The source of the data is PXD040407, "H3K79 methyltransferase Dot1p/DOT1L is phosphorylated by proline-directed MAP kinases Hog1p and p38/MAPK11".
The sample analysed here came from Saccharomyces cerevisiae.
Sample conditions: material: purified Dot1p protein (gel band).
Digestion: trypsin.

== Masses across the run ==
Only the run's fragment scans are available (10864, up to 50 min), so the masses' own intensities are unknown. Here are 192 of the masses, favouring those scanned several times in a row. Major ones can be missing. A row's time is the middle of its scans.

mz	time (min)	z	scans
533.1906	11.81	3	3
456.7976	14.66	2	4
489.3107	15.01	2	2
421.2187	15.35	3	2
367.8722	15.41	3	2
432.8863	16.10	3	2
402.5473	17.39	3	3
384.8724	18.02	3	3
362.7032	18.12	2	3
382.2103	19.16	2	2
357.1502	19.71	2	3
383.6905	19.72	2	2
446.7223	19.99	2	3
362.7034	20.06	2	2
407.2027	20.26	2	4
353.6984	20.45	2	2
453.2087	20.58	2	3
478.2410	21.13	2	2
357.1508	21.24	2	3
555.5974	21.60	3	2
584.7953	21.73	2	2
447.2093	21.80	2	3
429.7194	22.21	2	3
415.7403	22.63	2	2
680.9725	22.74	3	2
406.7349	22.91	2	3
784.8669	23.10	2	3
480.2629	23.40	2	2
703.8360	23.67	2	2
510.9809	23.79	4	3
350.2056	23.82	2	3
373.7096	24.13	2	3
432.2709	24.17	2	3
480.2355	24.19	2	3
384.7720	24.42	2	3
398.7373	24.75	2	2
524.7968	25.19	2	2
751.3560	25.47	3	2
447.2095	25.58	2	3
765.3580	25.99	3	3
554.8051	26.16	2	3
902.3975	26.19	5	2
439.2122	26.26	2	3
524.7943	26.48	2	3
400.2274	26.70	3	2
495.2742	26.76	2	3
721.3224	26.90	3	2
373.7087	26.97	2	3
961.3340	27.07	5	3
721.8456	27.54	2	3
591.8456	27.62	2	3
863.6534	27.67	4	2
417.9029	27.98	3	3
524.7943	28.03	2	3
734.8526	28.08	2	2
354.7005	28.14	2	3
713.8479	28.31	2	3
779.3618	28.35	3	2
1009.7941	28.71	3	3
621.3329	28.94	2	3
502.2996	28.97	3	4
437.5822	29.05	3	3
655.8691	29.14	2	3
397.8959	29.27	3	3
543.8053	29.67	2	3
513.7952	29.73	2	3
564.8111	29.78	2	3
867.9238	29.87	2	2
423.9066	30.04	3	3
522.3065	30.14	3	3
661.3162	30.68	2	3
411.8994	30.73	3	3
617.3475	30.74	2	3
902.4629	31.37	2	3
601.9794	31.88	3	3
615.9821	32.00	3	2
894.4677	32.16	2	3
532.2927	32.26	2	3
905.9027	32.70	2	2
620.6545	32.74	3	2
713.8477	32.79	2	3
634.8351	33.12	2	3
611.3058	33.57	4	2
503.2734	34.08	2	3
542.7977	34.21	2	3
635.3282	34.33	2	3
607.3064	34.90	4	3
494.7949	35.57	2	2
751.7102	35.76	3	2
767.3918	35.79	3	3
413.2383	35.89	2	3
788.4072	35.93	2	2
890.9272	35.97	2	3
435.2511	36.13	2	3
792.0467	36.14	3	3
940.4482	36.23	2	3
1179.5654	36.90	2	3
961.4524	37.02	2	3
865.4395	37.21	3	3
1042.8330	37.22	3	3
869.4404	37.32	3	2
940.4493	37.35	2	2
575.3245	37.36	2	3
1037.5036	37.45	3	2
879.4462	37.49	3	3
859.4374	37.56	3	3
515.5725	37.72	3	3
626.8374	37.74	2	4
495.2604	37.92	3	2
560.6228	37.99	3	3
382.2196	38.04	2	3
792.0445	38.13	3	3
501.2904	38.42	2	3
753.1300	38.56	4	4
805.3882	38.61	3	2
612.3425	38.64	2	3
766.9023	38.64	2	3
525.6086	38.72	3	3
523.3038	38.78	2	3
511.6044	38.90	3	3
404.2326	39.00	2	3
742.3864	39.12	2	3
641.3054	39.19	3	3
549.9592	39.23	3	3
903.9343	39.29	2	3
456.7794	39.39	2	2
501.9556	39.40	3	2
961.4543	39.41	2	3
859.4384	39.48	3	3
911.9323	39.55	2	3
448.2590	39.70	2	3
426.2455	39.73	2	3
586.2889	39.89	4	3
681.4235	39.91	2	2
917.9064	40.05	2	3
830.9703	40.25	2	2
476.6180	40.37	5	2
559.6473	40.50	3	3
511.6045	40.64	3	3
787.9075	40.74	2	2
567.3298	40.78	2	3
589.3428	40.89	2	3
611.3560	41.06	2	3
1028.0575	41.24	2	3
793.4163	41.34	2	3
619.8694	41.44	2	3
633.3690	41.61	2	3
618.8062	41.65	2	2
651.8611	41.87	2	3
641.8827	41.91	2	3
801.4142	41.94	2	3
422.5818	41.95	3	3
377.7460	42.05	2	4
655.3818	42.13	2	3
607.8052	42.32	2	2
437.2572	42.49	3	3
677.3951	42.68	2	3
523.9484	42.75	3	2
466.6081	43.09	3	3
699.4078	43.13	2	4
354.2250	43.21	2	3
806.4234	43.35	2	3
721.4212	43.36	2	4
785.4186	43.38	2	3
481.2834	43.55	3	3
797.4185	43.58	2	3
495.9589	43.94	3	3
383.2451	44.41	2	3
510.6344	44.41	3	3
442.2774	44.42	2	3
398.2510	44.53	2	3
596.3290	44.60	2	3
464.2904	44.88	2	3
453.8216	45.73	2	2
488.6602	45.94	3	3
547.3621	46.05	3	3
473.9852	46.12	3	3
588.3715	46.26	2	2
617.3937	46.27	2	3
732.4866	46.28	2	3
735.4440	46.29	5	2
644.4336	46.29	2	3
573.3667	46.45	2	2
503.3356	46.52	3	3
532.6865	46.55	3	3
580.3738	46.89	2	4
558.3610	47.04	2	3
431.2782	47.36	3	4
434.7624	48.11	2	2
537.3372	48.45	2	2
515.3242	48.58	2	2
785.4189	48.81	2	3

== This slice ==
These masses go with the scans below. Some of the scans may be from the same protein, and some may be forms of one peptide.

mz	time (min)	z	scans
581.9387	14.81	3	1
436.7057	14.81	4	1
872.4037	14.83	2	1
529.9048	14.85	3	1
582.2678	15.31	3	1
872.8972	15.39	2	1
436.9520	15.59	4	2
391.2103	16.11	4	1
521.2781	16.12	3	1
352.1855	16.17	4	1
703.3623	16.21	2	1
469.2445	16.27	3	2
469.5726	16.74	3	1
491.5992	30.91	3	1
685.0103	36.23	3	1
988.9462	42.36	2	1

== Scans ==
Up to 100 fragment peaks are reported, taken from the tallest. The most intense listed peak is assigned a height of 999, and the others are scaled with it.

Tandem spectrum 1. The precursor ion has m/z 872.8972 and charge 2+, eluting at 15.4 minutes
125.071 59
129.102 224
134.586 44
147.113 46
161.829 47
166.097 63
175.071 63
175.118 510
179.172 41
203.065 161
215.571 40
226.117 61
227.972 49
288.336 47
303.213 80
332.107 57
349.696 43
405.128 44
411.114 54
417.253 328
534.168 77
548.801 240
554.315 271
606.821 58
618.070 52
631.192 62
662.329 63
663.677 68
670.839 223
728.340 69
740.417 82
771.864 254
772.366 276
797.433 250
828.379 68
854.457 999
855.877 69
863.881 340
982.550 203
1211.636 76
Fragment ions: 175.118: y1 +R, 303.213: y2 +K, 417.253: y3 +N, 554.315: y4 +H, 740.417: y6 +SV, 797.433: y7 +G, 854.457: y8 +G, 982.550: y9 +K, 548.801: y10(2+) +N, 1211.636: y11 +N[+0.9840], 670.839: y12(2+) +E, 728.340: y13(2+) +D, 771.864: y14(2+) +S, 203.065: b2 +SD, 405.128: b4 +SD, 534.168: b5 +E, 662.329: y12-NH3(2+), 631.192: b6-H2O, 175.071: a2, 863.881: parent-H2O(2+), 332.107: internal SDE, 772.366: y14(2+)+i
Sequence: SDSDEN[+0.9840]NKGGSVHNKR
Match probability: 90%
Alternative assignments: SDSDENN[+0.9840]KGGSVHNKR (prob. 10%)
The site of the modification is ambiguous.
Source protein: Phospholipid:diacylglycerol acyltransferase (LRO1, P40345)

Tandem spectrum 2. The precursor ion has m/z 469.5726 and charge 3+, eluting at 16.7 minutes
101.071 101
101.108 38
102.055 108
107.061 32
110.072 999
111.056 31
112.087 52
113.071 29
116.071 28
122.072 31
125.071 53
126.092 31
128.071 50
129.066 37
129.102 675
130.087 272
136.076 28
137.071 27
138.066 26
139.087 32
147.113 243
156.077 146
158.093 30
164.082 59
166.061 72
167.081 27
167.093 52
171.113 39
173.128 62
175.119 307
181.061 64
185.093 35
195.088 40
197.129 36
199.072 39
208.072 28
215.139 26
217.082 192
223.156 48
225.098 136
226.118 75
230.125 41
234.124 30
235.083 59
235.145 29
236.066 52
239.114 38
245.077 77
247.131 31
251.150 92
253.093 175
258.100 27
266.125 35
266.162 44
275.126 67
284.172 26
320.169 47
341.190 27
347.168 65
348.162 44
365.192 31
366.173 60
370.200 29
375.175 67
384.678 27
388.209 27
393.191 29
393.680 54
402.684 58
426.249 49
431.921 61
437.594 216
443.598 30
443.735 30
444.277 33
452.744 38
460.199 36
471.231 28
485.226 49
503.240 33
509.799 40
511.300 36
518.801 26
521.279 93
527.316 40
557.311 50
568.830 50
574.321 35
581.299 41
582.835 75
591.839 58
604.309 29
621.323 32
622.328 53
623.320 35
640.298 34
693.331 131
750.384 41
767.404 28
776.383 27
Fragment ions: 147.113: y1 +K, 284.172: y2 +H, 341.190: y3 +G, 511.300: y5 +GL, 767.404: y7 +QQ, 452.744: y8(2+) +H, 521.279: y9(2+) +H, 253.093: b2 +N[+0.9840]H, 366.173: b3 +I, 503.240: b4 +H, 640.298: b5 +H, 384.678: b6(2+) +Q, 129.102: y1-H2O, 130.087: y1-NH3, 266.162: y2-H2O, 622.328: y6-NH3, 750.384: y7-NH3, 235.083: b2-H2O, 236.066: b2-NH3, 348.162: b3-H2O, 485.226: b4-H2O, 225.098: a2, 365.192: internal GLGH, 388.209: internal HIH, 101.071: Imm-Q, 101.108: Imm-K, 110.072: Imm-H
Sequence: N[+0.9840]HIHHQQGLGHK
Match probability: 98%
Source protein: Phospholipid:diacylglycerol acyltransferase (LRO1, P40345)

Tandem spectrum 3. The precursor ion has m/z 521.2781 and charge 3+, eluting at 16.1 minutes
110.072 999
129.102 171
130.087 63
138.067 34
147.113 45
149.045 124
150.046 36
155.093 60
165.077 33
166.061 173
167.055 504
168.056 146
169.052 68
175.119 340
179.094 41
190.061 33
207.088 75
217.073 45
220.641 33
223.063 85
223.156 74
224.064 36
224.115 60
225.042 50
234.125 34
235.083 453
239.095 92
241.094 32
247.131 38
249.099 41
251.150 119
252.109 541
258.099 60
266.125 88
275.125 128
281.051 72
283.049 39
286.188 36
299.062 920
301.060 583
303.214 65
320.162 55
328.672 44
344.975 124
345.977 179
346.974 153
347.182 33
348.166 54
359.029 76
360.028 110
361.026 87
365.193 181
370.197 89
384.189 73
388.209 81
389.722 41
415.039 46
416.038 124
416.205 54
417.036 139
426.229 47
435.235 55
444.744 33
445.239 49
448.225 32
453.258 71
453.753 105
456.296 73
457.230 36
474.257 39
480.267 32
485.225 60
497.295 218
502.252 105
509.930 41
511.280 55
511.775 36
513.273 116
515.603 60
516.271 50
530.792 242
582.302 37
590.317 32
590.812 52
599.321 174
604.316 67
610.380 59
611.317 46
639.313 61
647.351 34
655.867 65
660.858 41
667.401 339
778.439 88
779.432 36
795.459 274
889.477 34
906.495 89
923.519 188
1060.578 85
Fragment ions: 175.119: y1 +R, 303.214: y2 +K, 220.641: y3(2+) +H, 497.295: y4 +G, 610.380: y5 +L, 667.401: y6 +G, 795.459: y7 +Q, 923.519: y8 +Q, 1060.578: y9 +H, 530.792: y9(2+), 599.321: y10(2+) +H, 655.867: y11(2+) +I, 252.109: b2 +NH, 365.193: b3 +I, 502.252: b4 +H, 639.313: b5 +H, 320.162: b5(2+), 384.189: b6(2+) +Q, 286.188: y2-NH3, 480.267: y4-NH3, 778.439: y7-NH3, 389.722: y7-NH3(2+), 906.495: y8-NH3, 453.753: y8-NH3(2+), 590.812: y10-NH3(2+), 647.351: y11-NH3(2+), 235.083: b2-NH3, 347.182: b3-H2O, 348.166: b3-NH3, 485.225: b4-NH3, 224.115: a2, 474.257: a4, 611.317: a5, 515.603: parent-NH3(3+), 223.156: internal HI-CO, 247.131: internal HH-CO, 251.150: internal HI, 266.125: internal HQ, 275.125: internal HH, 388.209: internal HIH, 516.271: internal IHHQ, 110.072: Imm-H
Sequence: NHIHHQQGLGHKR
Match probability: 99%
Source protein: Phospholipid:diacylglycerol acyltransferase (LRO1, P40345)

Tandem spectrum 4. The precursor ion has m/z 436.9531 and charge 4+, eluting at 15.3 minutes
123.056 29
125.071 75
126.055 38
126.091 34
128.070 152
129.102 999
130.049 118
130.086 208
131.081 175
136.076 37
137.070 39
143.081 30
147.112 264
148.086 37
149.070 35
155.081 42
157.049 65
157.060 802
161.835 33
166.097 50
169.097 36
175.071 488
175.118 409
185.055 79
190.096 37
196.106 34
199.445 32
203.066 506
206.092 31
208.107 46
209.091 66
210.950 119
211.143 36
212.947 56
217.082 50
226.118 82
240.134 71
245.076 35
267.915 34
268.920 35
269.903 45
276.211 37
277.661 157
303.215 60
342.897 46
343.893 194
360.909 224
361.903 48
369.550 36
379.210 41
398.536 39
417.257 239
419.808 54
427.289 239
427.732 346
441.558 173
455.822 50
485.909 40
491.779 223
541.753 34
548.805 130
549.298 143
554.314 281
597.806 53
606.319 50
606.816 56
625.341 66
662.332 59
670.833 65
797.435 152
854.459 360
The same neutral mass as scan 1, at another charge and at about the same time. Recurring here: scan 1's y1, y2, y3, y4, y7, y8, y10(2+) and y12(2+).
Fragment ions: 175.118: y1 +R, 303.215: y2 +K, 417.257: y3 +N, 554.314: y4 +H, 277.661: y4(2+), 797.435: y7 +GSV, 854.459: y8 +G, 427.732: y8(2+), 491.779: y9(2+) +K, 548.805: y10(2+) +N, 606.319: y11(2+) +N[+0.9840], 670.833: y12(2+) +E, 485.909: y13(3+) +D, 203.066: b2 +SD, 597.806: y11-NH3(2+), 662.332: y12-NH3(2+), 185.055: b2-H2O, 175.071: a2, 606.816: y11(2+)+i
Sequence: SDSDEN[+0.9840]NKGGSVHNKR
Match probability: 55%
Alternative assignments: SDSDENN[+0.9840]KGGSVHNKR (prob. 45%)
The site of the modification is ambiguous.
Source protein: Phospholipid:diacylglycerol acyltransferase (LRO1, P40345)

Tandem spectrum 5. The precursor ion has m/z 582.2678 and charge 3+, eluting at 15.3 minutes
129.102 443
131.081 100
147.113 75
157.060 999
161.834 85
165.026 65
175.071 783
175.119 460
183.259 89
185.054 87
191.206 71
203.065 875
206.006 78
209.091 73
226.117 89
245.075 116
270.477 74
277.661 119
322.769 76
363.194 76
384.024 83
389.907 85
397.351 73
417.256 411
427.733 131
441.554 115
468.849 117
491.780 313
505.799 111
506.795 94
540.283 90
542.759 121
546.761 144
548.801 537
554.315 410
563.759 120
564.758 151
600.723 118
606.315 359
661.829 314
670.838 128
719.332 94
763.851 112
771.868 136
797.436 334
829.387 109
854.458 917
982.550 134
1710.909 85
The same neutral mass as scan 1, at another charge and at about the same time. The peaks in common include scan 1's y3, y4, y7, y8, y9, y10(2+), y12(2+) and y14(2+).
Fragment ions: 175.119: y1 +R, 417.256: y3 +NK, 554.315: y4 +H, 277.661: y4(2+), 797.436: y7 +GSV, 854.458: y8 +G, 427.733: y8(2+), 982.550: y9 +K, 491.780: y9(2+), 548.801: y10(2+) +N, 606.315: y11(2+) +N[+0.9840], 670.838: y12(2+) +E, 771.868: y14(2+) +SD, 203.065: b2 +SD, 540.283: y10-NH3(2+), 661.829: y12-H2O(2+), 185.054: b2-H2O, 175.071: a2, 245.075: internal DE
Sequence: SDSDEN[+0.9840]NKGGSVHNKR
Match probability: 90%
Alternative assignments: SDSDENN[+0.9840]KGGSVHNKR (prob. 10%)
The site of the modification is ambiguous.
Source protein: Phospholipid:diacylglycerol acyltransferase (LRO1, P40345)

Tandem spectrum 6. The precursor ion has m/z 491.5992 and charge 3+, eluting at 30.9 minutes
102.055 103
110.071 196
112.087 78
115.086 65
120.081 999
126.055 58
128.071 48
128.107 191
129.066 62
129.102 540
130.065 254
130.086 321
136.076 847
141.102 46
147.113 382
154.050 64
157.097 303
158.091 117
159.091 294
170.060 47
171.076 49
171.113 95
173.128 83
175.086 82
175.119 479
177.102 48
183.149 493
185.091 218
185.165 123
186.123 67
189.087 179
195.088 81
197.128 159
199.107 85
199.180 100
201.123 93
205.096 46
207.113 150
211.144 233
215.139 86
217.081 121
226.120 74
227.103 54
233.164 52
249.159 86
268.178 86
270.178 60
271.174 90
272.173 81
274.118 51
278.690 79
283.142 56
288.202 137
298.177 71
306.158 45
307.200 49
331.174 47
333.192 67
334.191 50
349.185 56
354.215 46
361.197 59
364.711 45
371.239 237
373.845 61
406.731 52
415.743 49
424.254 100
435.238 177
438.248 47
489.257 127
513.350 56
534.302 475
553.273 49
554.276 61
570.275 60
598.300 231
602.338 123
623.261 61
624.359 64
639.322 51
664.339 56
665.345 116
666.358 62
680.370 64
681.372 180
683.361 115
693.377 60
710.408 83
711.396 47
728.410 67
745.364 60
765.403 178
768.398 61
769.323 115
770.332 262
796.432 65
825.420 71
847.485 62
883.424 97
Fragment ions: 175.119: y1 +R, 288.202: y2 +L, 435.238: y3 +M[+15.9949], 598.300: y4 +Y, 745.364: y5 +F, 728.410: b6, 364.711: b6(2+), 438.248: b7(2+) +F, 158.091: y1-NH3, 271.174: y2-NH3, 371.239: y3-CH4SO, 534.302: y4-CH4SO, 681.372: y5-CH4SO, 768.398: y6-CH4SO, 825.420: y7-CH4SO, 664.339: y10-NH3(2+), 268.178: b2-NH3, 624.359: b5-NH3, 710.408: b6-H2O, 711.396: b6-NH3, 112.087: Imm-R-NH3, 120.081: Imm-F, 136.076: Imm-Y, 159.091: Imm-W
Sequence: KRLWGSFYM[+15.9949]LR
Match probability: 99%
Source protein: Phospholipid:diacylglycerol acyltransferase (LRO1, P40345)

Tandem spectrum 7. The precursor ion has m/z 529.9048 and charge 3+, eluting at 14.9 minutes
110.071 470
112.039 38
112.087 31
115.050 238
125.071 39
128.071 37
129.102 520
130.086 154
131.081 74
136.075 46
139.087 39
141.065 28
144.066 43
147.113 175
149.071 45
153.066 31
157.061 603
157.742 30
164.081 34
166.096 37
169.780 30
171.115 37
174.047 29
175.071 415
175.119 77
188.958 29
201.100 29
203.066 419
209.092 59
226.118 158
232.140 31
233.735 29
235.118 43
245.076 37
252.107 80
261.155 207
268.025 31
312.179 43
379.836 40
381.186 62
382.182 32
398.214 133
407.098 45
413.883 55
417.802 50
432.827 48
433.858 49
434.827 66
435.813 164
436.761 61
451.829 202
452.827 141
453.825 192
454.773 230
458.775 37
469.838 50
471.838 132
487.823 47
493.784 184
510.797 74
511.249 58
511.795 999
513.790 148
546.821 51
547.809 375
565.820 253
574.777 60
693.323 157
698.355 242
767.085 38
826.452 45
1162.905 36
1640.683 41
Fragment ions: 147.113: y1 +K, 261.155: y2 +N, 131.081: y2(2+), 398.214: y3 +H, 698.355: y7, 826.452: y8 +K, 693.323: y13(2+), 203.066: b2 +SD, 129.102: y1-H2O, 130.086: y1-NH3, 381.186: y3-NH3, 175.071: a2, 110.071: Imm-H
Sequence: SDSDENNKGGSVHNK
Match probability: 90%
Source protein: Phospholipid:diacylglycerol acyltransferase (LRO1, P40345)

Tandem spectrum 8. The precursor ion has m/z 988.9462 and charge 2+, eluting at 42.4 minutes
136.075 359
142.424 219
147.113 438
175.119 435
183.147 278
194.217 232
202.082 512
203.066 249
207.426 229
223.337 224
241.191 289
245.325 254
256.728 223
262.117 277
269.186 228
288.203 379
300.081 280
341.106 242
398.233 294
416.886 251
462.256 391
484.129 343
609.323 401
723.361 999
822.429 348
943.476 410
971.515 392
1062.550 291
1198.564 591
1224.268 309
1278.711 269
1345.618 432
Fragment ions: 147.113: y1 +K, 462.256: y4 +DSL, 609.323: y5 +F, 723.361: y6 +N, 822.429: y7 +V, 1198.564: y10 +DNF, 1345.618: y11 +F, 202.082: b2 +NS, 300.081: b3-NH3
Sequence: NSDSDLFDNFVNFDSLK
Match probability: 99%
Source protein: Phospholipid:diacylglycerol acyltransferase (LRO1, P40345)

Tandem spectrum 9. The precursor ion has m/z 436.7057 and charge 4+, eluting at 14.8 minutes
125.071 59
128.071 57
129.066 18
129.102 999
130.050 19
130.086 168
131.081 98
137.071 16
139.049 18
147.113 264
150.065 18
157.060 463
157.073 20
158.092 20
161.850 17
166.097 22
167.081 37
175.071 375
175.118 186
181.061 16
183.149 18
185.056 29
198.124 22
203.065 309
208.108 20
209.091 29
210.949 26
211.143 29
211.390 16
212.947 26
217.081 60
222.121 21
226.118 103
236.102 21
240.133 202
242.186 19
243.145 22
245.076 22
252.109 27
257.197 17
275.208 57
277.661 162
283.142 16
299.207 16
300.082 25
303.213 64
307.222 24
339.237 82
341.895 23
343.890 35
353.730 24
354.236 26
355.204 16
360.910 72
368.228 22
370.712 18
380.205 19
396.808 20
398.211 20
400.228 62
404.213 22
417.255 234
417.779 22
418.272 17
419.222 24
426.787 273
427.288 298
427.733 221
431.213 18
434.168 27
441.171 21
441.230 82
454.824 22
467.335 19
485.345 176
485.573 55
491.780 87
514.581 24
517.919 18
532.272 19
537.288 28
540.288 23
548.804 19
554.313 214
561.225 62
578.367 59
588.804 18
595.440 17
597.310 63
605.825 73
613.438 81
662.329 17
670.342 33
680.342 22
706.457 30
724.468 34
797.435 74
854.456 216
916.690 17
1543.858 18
Against scan 1, the neutral mass is about 0.99 Da lighter. The peaks in common include scan 1's b2, y1, y2, y3, y4, y7, y8 and y10(2+). Shifted by that mass, divided by the ion's charge: scan 1's y12(2+) to 670.342.
Fragment ions: 175.118: y1 +R, 303.213: y2 +K, 417.255: y3 +N, 554.313: y4 +H, 277.661: y4(2+), 370.712: y6(2+) +SV, 797.435: y7 +G, 854.456: y8 +G, 427.733: y8(2+), 491.780: y9(2+) +K, 548.804: y10(2+) +N, 605.825: y11(2+) +N, 404.213: y11(3+), 670.342: y12(2+) +E, 485.573: y13(3+) +D, 514.581: y14(3+) +S, 203.065: b2 +SD, 158.092: y1-NH3, 400.228: y3-NH3, 537.288: y4-NH3, 419.222: y8-NH3(2+), 540.288: y10-NH3(2+), 597.310: y11-NH3(2+), 185.056: b2-H2O, 175.071: a2, 243.145: internal KGG, 380.205: internal HNK
Sequence: SDSDENNKGGSVHNKR
Match probability: 99%
Source protein: Phospholipid:diacylglycerol acyltransferase (LRO1, P40345)

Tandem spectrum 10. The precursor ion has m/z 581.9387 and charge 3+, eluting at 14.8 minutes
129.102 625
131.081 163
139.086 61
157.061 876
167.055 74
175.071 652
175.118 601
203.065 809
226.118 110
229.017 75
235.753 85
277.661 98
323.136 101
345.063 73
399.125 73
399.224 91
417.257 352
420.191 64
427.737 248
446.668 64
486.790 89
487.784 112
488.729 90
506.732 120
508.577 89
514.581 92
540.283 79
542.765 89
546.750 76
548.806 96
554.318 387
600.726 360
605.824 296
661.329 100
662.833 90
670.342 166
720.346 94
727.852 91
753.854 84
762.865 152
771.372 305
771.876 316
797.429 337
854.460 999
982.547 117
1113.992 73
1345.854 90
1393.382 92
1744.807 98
Same neutral mass as scan 9, in a different charge state and at about the same time. Recurring here: scan 9's y4(2+), y7, y8, y8(2+), y10(2+), y11(2+), y12(2+) and y14(3+).
Fragment ions: 175.118: y1 +R, 417.257: y3 +NK, 554.318: y4 +H, 277.661: y4(2+), 797.429: y7 +GSV, 399.224: y7(2+), 854.460: y8 +G, 427.737: y8(2+), 982.547: y9 +K, 548.806: y10(2+) +N, 605.824: y11(2+) +N, 670.342: y12(2+) +E, 727.852: y13(2+) +D, 771.372: y14(2+) +S, 514.581: y14(3+), 203.065: b2 +SD, 540.283: y10-NH3(2+), 661.329: y12-H2O(2+), 762.865: y14-NH3(2+), 175.071: a2, 771.876: y14(2+)+i
Sequence: SDSDENNKGGSVHNKR
Match probability: 99%
Source protein: Phospholipid:diacylglycerol acyltransferase (LRO1, P40345)

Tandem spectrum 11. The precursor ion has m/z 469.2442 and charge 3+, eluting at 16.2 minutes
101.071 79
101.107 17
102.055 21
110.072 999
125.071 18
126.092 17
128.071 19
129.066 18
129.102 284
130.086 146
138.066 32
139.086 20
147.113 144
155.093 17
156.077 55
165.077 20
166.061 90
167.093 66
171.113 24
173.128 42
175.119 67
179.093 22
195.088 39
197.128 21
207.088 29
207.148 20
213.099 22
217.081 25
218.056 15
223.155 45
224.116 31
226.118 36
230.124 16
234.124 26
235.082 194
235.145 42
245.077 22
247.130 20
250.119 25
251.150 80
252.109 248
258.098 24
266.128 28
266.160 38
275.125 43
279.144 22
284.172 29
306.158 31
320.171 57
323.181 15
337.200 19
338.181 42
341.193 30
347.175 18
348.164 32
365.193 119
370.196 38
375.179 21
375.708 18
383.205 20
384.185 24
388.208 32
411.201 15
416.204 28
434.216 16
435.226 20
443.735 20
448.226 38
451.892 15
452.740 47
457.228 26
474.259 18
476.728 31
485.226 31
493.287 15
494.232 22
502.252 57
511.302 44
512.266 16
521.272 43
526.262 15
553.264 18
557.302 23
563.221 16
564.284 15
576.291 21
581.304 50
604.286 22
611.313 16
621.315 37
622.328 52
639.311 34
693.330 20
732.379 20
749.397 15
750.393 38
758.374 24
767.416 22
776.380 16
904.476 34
Compared with scan 2, the neutral mass is about 0.99 Da lighter. Shared peaks include scan 2's y1, y2, y3, y5, y7, y8(2+) and y9(2+). Shifted by that mass, divided by the ion's charge: that scan's b2 to 252.109, b3 to 365.193, b4 to 502.252, b5 to 639.311, b6(2+) to 384.185.
Fragment ions: 147.113: y1 +K, 284.172: y2 +H, 341.193: y3 +G, 511.302: y5 +GL, 767.416: y7 +QQ, 904.476: y8 +H, 452.740: y8(2+), 521.272: y9(2+) +H, 252.109: b2 +NH, 365.193: b3 +I, 502.252: b4 +H, 639.311: b5 +H, 384.185: b6(2+) +Q, 476.728: b8(2+) +QG, 129.102: y1-H2O, 130.086: y1-NH3, 266.160: y2-H2O, 323.181: y3-H2O, 622.328: y6-NH3, 750.393: y7-NH3, 235.082: b2-NH3, 348.164: b3-NH3, 485.226: b4-NH3, 375.179: b6-H2O(2+), 553.264: b10-NH3(2+), 224.116: a2, 337.200: a3, 474.259: a4, 611.313: a5, 167.093: internal GH-CO, 171.113: internal GL, 195.088: internal GH, 223.155: internal HI-CO, 247.130: internal HH-CO, 251.150: internal HI, 275.125: internal HH, 388.208: internal HIH, 101.071: Imm-Q, 101.107: Imm-K, 110.072: Imm-H
Sequence: NHIHHQQGLGHK
Match probability: 99%
Source protein: Phospholipid:diacylglycerol acyltransferase (LRO1, P40345)

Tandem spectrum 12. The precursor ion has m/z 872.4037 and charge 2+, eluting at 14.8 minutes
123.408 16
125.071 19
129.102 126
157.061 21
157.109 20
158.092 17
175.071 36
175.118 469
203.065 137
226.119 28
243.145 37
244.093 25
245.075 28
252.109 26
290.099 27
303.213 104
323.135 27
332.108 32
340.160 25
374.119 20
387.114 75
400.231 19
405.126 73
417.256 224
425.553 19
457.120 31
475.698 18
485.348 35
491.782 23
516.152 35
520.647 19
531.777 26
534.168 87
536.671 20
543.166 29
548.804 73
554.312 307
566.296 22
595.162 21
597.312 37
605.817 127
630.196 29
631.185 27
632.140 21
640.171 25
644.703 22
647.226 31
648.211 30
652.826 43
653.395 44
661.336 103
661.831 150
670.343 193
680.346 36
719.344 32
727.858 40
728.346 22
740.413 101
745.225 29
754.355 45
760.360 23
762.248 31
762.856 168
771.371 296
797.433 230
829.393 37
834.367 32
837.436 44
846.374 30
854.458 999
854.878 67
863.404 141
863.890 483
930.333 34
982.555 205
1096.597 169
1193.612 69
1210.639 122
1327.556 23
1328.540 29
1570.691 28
The same neutral mass as scan 9, in a different charge state and at about the same time. Shared peaks include that scan's y3, y4, y7, y8, y9(2+), y10(2+), y11(2+) and y12(2+).
Fragment ions: 175.118: y1 +R, 303.213: y2 +K, 417.256: y3 +N, 554.312: y4 +H, 653.395: y5 +V, 740.413: y6 +S, 797.433: y7 +G, 854.458: y8 +G, 982.555: y9 +K, 491.782: y9(2+), 1096.597: y10 +N, 548.804: y10(2+), 1210.639: y11 +N, 605.817: y11(2+), 670.343: y12(2+) +E, 727.858: y13(2+) +D, 771.371: y14(2+) +S, 203.065: b2 +SD, 290.099: b3 +S, 405.126: b4 +D, 534.168: b5 +E, 648.211: b6 +N, 762.248: b7 +N, 1327.556: b13, 157.109: y1-H2O, 158.092: y1-NH3, 400.231: y3-NH3, 837.436: y8-NH3, 1193.612: y11-NH3, 597.312: y11-NH3(2+), 661.336: y12-H2O(2+), 661.831: y12-NH3(2+), 719.344: y13-NH3(2+), 762.856: y14-NH3(2+), 387.114: b4-H2O, 516.152: b5-H2O, 630.196: b6-H2O, 631.185: b6-NH3, 745.225: b7-NH3, 930.333: b9-NH3, 175.071: a2, 863.404: parent-H2O(2+), 863.890: parent-NH3(2+), 243.145: internal NK, 244.093: internal EN, 245.075: internal DE, 252.109: internal HN, 332.108: internal SDE
Sequence: SDSDENNKGGSVHNKR
Match probability: 99%
Source protein: Phospholipid:diacylglycerol acyltransferase (LRO1, P40345)

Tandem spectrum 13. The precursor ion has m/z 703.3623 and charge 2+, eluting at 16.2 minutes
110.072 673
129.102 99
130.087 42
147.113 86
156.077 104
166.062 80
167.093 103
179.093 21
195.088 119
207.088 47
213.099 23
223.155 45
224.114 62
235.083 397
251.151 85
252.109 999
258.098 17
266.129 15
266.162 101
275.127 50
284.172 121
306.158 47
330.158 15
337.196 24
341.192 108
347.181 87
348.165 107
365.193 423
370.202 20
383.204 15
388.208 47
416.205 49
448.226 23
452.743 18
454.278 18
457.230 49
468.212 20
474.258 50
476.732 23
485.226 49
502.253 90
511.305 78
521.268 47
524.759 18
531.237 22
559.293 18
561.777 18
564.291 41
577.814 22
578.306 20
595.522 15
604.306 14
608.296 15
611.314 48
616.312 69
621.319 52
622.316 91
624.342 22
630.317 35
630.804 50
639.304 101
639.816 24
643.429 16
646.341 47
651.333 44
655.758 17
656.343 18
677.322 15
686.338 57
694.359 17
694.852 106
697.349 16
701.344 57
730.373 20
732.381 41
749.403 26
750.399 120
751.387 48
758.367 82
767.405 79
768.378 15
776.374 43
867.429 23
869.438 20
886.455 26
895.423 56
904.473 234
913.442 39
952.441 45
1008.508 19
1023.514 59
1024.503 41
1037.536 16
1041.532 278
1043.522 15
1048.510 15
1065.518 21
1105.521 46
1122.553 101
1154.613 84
Same neutral mass as scan 11, in a different charge state and at about the same time. The peaks in common include that scan's y1, y2, y3, y5, y7, y8, y8(2+) and y9(2+).
Fragment ions: 147.113: y1 +K, 284.172: y2 +H, 341.192: y3 +G, 454.278: y4 +L, 511.305: y5 +G, 767.405: y7 +QQ, 904.473: y8 +H, 452.743: y8(2+), 1041.532: y9 +H, 521.268: y9(2+), 1154.613: y10 +I, 577.814: y10(2+), 646.341: y11(2+) +H, 252.109: b2 +NH, 365.193: b3 +I, 502.253: b4 +H, 639.304: b5 +H, 895.423: b7 +QQ, 448.226: b7(2+), 952.441: b8 +G, 476.732: b8(2+), 1065.518: b9 +L, 1122.553: b10 +G, 561.777: b10(2+), 630.317: b11(2+) +H, 129.102: y1-H2O, 130.087: y1-NH3, 266.162: y2-H2O, 750.399: y7-NH3, 1024.503: y9-NH3, 235.083: b2-NH3, 347.181: b3-H2O, 348.165: b3-NH3, 485.226: b4-NH3, 468.212: b8-NH3(2+), 1048.510: b9-NH3, 524.759: b9-NH3(2+), 1105.521: b10-NH3, 224.114: a2, 337.196: a3, 474.258: a4, 611.314: a5, 867.429: a7, 1037.536: a9, 694.359: parent-H2O(2+), 694.852: parent-NH3(2+), 167.093: internal GH-CO, 195.088: internal GH, 223.155: internal HI-CO, 251.151: internal HI, 275.127: internal HH, 388.208: internal HIH, 531.237: internal HHQQ, 110.072: Imm-H
Sequence: NHIHHQQGLGHK
Match probability: 99%
Source protein: Phospholipid:diacylglycerol acyltransferase (LRO1, P40345)

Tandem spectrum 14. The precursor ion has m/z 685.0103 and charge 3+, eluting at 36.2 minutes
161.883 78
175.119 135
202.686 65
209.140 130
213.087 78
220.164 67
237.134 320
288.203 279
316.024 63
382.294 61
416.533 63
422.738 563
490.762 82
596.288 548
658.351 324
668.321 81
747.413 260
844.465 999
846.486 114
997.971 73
Fragment ions: 175.119: y1 +R, 288.203: y2 +L, 747.413: y6, 844.465: y7 +P, 422.738: y7(2+), 237.134: b2 +HV, 596.288: b5 +MLD, 209.140: a2, 213.087: internal DP
Sequence: HVMLDPETGLDPPNFTLR isolated at M+1
Match probability: 90%
Source protein: Phospholipid:diacylglycerol acyltransferase (LRO1, P40345)

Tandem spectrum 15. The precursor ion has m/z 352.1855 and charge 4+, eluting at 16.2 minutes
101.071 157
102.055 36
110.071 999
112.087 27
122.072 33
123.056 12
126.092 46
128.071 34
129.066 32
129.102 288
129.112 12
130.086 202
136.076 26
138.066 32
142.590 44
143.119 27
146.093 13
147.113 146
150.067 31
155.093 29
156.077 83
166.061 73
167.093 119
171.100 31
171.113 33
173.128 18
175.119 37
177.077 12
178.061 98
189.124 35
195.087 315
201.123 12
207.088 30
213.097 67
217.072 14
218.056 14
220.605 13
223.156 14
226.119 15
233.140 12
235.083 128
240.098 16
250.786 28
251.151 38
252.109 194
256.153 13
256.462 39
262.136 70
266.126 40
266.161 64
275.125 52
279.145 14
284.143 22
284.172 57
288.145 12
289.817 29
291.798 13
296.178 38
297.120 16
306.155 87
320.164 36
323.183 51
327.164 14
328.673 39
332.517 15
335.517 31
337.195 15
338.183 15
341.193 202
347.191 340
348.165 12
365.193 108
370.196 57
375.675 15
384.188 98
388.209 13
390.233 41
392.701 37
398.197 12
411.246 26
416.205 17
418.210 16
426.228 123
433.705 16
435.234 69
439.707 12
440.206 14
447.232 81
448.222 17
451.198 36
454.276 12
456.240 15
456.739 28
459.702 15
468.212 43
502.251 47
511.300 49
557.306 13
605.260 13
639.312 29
Same neutral mass as scan 11, at another charge and at about the same time. Shared peaks include scan 11's b3, b4, b5, b6(2+), y1, y2, y3 and y5.
Fragment ions: 147.113: y1 +K, 284.172: y2 +H, 142.590: y2(2+), 341.193: y3 +G, 171.100: y3(2+), 454.276: y4 +L, 511.300: y5 +G, 256.153: y5(2+), 252.109: b2 +NH, 365.193: b3 +I, 502.251: b4 +H, 639.312: b5 +H, 320.164: b5(2+), 384.188: b6(2+) +Q, 256.462: b6(3+), 448.222: b7(2+) +Q, 129.102: y1-H2O, 130.086: y1-NH3, 266.161: y2-H2O, 323.183: y3-H2O, 235.083: b2-NH3, 348.165: b3-NH3, 375.675: b6-NH3(2+), 439.707: b7-NH3(2+), 468.212: b8-NH3(2+), 337.195: a3, 143.119: internal GL-CO, 167.093: internal GH-CO, 171.113: internal GL, 195.087: internal GH, 223.156: internal HI-CO, 251.151: internal HI, 266.126: internal HQ, 275.125: internal HH, 388.209: internal HIH, 101.071: Imm-Q, 110.071: Imm-H, 440.206: b7-NH3(2+)+i
Sequence: NHIHHQQGLGHK
Match probability: 99%
Source protein: Phospholipid:diacylglycerol acyltransferase (LRO1, P40345)

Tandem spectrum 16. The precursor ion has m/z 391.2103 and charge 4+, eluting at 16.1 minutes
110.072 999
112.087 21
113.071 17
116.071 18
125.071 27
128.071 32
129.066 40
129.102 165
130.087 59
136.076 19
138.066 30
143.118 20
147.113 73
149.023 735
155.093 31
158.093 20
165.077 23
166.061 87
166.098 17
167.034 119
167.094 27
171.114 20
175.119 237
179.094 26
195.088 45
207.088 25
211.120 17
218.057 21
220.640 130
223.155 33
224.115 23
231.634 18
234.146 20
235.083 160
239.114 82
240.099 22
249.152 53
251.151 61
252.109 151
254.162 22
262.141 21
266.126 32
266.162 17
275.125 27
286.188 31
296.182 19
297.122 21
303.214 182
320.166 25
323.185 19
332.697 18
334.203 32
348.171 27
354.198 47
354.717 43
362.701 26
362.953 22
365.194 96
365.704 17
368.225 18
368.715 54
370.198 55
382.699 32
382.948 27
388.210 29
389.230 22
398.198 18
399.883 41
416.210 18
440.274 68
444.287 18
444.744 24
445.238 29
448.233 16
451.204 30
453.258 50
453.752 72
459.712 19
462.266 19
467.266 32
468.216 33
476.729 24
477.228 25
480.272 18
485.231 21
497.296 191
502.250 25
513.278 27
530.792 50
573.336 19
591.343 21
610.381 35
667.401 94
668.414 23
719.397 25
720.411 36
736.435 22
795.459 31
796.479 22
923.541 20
The same neutral mass as scan 3, at another charge and at about the same time. Recurring here: scan 3's y1, y2, y3(2+), y4, y5, y6, y7 and y9(2+).
Fragment ions: 175.119: y1 +R, 303.214: y2 +K, 440.274: y3 +H, 220.640: y3(2+), 497.296: y4 +G, 249.152: y4(2+), 610.381: y5 +L, 667.401: y6 +G, 334.203: y6(2+), 795.459: y7 +Q, 462.266: y8(2+) +Q, 530.792: y9(2+) +H, 354.198: y9(3+), 399.883: y10(3+) +H, 362.701: y12(4+) +HI, 252.109: b2 +NH, 365.194: b3 +I, 502.250: b4 +H, 476.729: b8(2+), 158.093: y1-NH3, 286.188: y2-NH3, 480.272: y4-NH3, 453.752: y8-NH3(2+), 235.083: b2-NH3, 348.171: b3-NH3, 485.231: b4-NH3, 468.216: b8-NH3(2+), 224.115: a2, 143.118: internal GL-CO, 167.094: internal GH-CO, 171.114: internal GL, 195.088: internal GH, 223.155: internal HI-CO, 251.151: internal HI, 266.126: internal HQ, 266.162: internal HK, 275.125: internal HH, 323.185: internal GHK, 388.210: internal HIH, 451.204: internal HQQG, 110.072: Imm-H, 112.087: Imm-R-NH3, 362.953: y12(4+)+i, 477.228: b8(2+)+i
Sequence: NHIHHQQGLGHKR
Match probability: 99%
Source protein: Phospholipid:diacylglycerol acyltransferase (LRO1, P40345)

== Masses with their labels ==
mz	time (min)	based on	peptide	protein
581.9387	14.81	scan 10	SDSDENNKGGSVHNKR	LRO1
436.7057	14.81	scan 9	SDSDENNKGGSVHNKR	LRO1
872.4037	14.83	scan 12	SDSDENNKGGSVHNKR	LRO1
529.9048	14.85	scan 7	SDSDENNKGGSVHNK	LRO1
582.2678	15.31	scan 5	SDSDEN[+0.9840]NKGGSVHNKR (site uncertain)	LRO1
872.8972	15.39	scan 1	SDSDEN[+0.9840]NKGGSVHNKR (site uncertain)	LRO1
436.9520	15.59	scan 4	SDSDEN[+0.9840]NKGGSVHNKR (site uncertain)	LRO1
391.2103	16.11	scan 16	NHIHHQQGLGHKR	LRO1
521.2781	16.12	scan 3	NHIHHQQGLGHKR	LRO1
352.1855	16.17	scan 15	NHIHHQQGLGHK	LRO1
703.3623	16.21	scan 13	NHIHHQQGLGHK	LRO1
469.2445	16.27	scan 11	NHIHHQQGLGHK	LRO1
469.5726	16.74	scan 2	N[+0.9840]HIHHQQGLGHK	LRO1
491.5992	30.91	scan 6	KRLWGSFYM[+15.9949]LR	LRO1
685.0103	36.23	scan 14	HVMLDPETGLDPPNFTLR isolated at M+1	LRO1
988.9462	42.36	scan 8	NSDSDLFDNFVNFDSLK	LRO1

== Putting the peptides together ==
- Scans 1, 2, 3, 4, 5, 6, 7, 8, 9, 10, 11, 12, 13, 14, 15 and 16: 7 peptides of Phospholipid:diacylglycerol acyltransferase (LRO1, P40345). These scans cover residues 14-29, 33-45, 103-119, 205-215 and 227-244 of its 661 residues.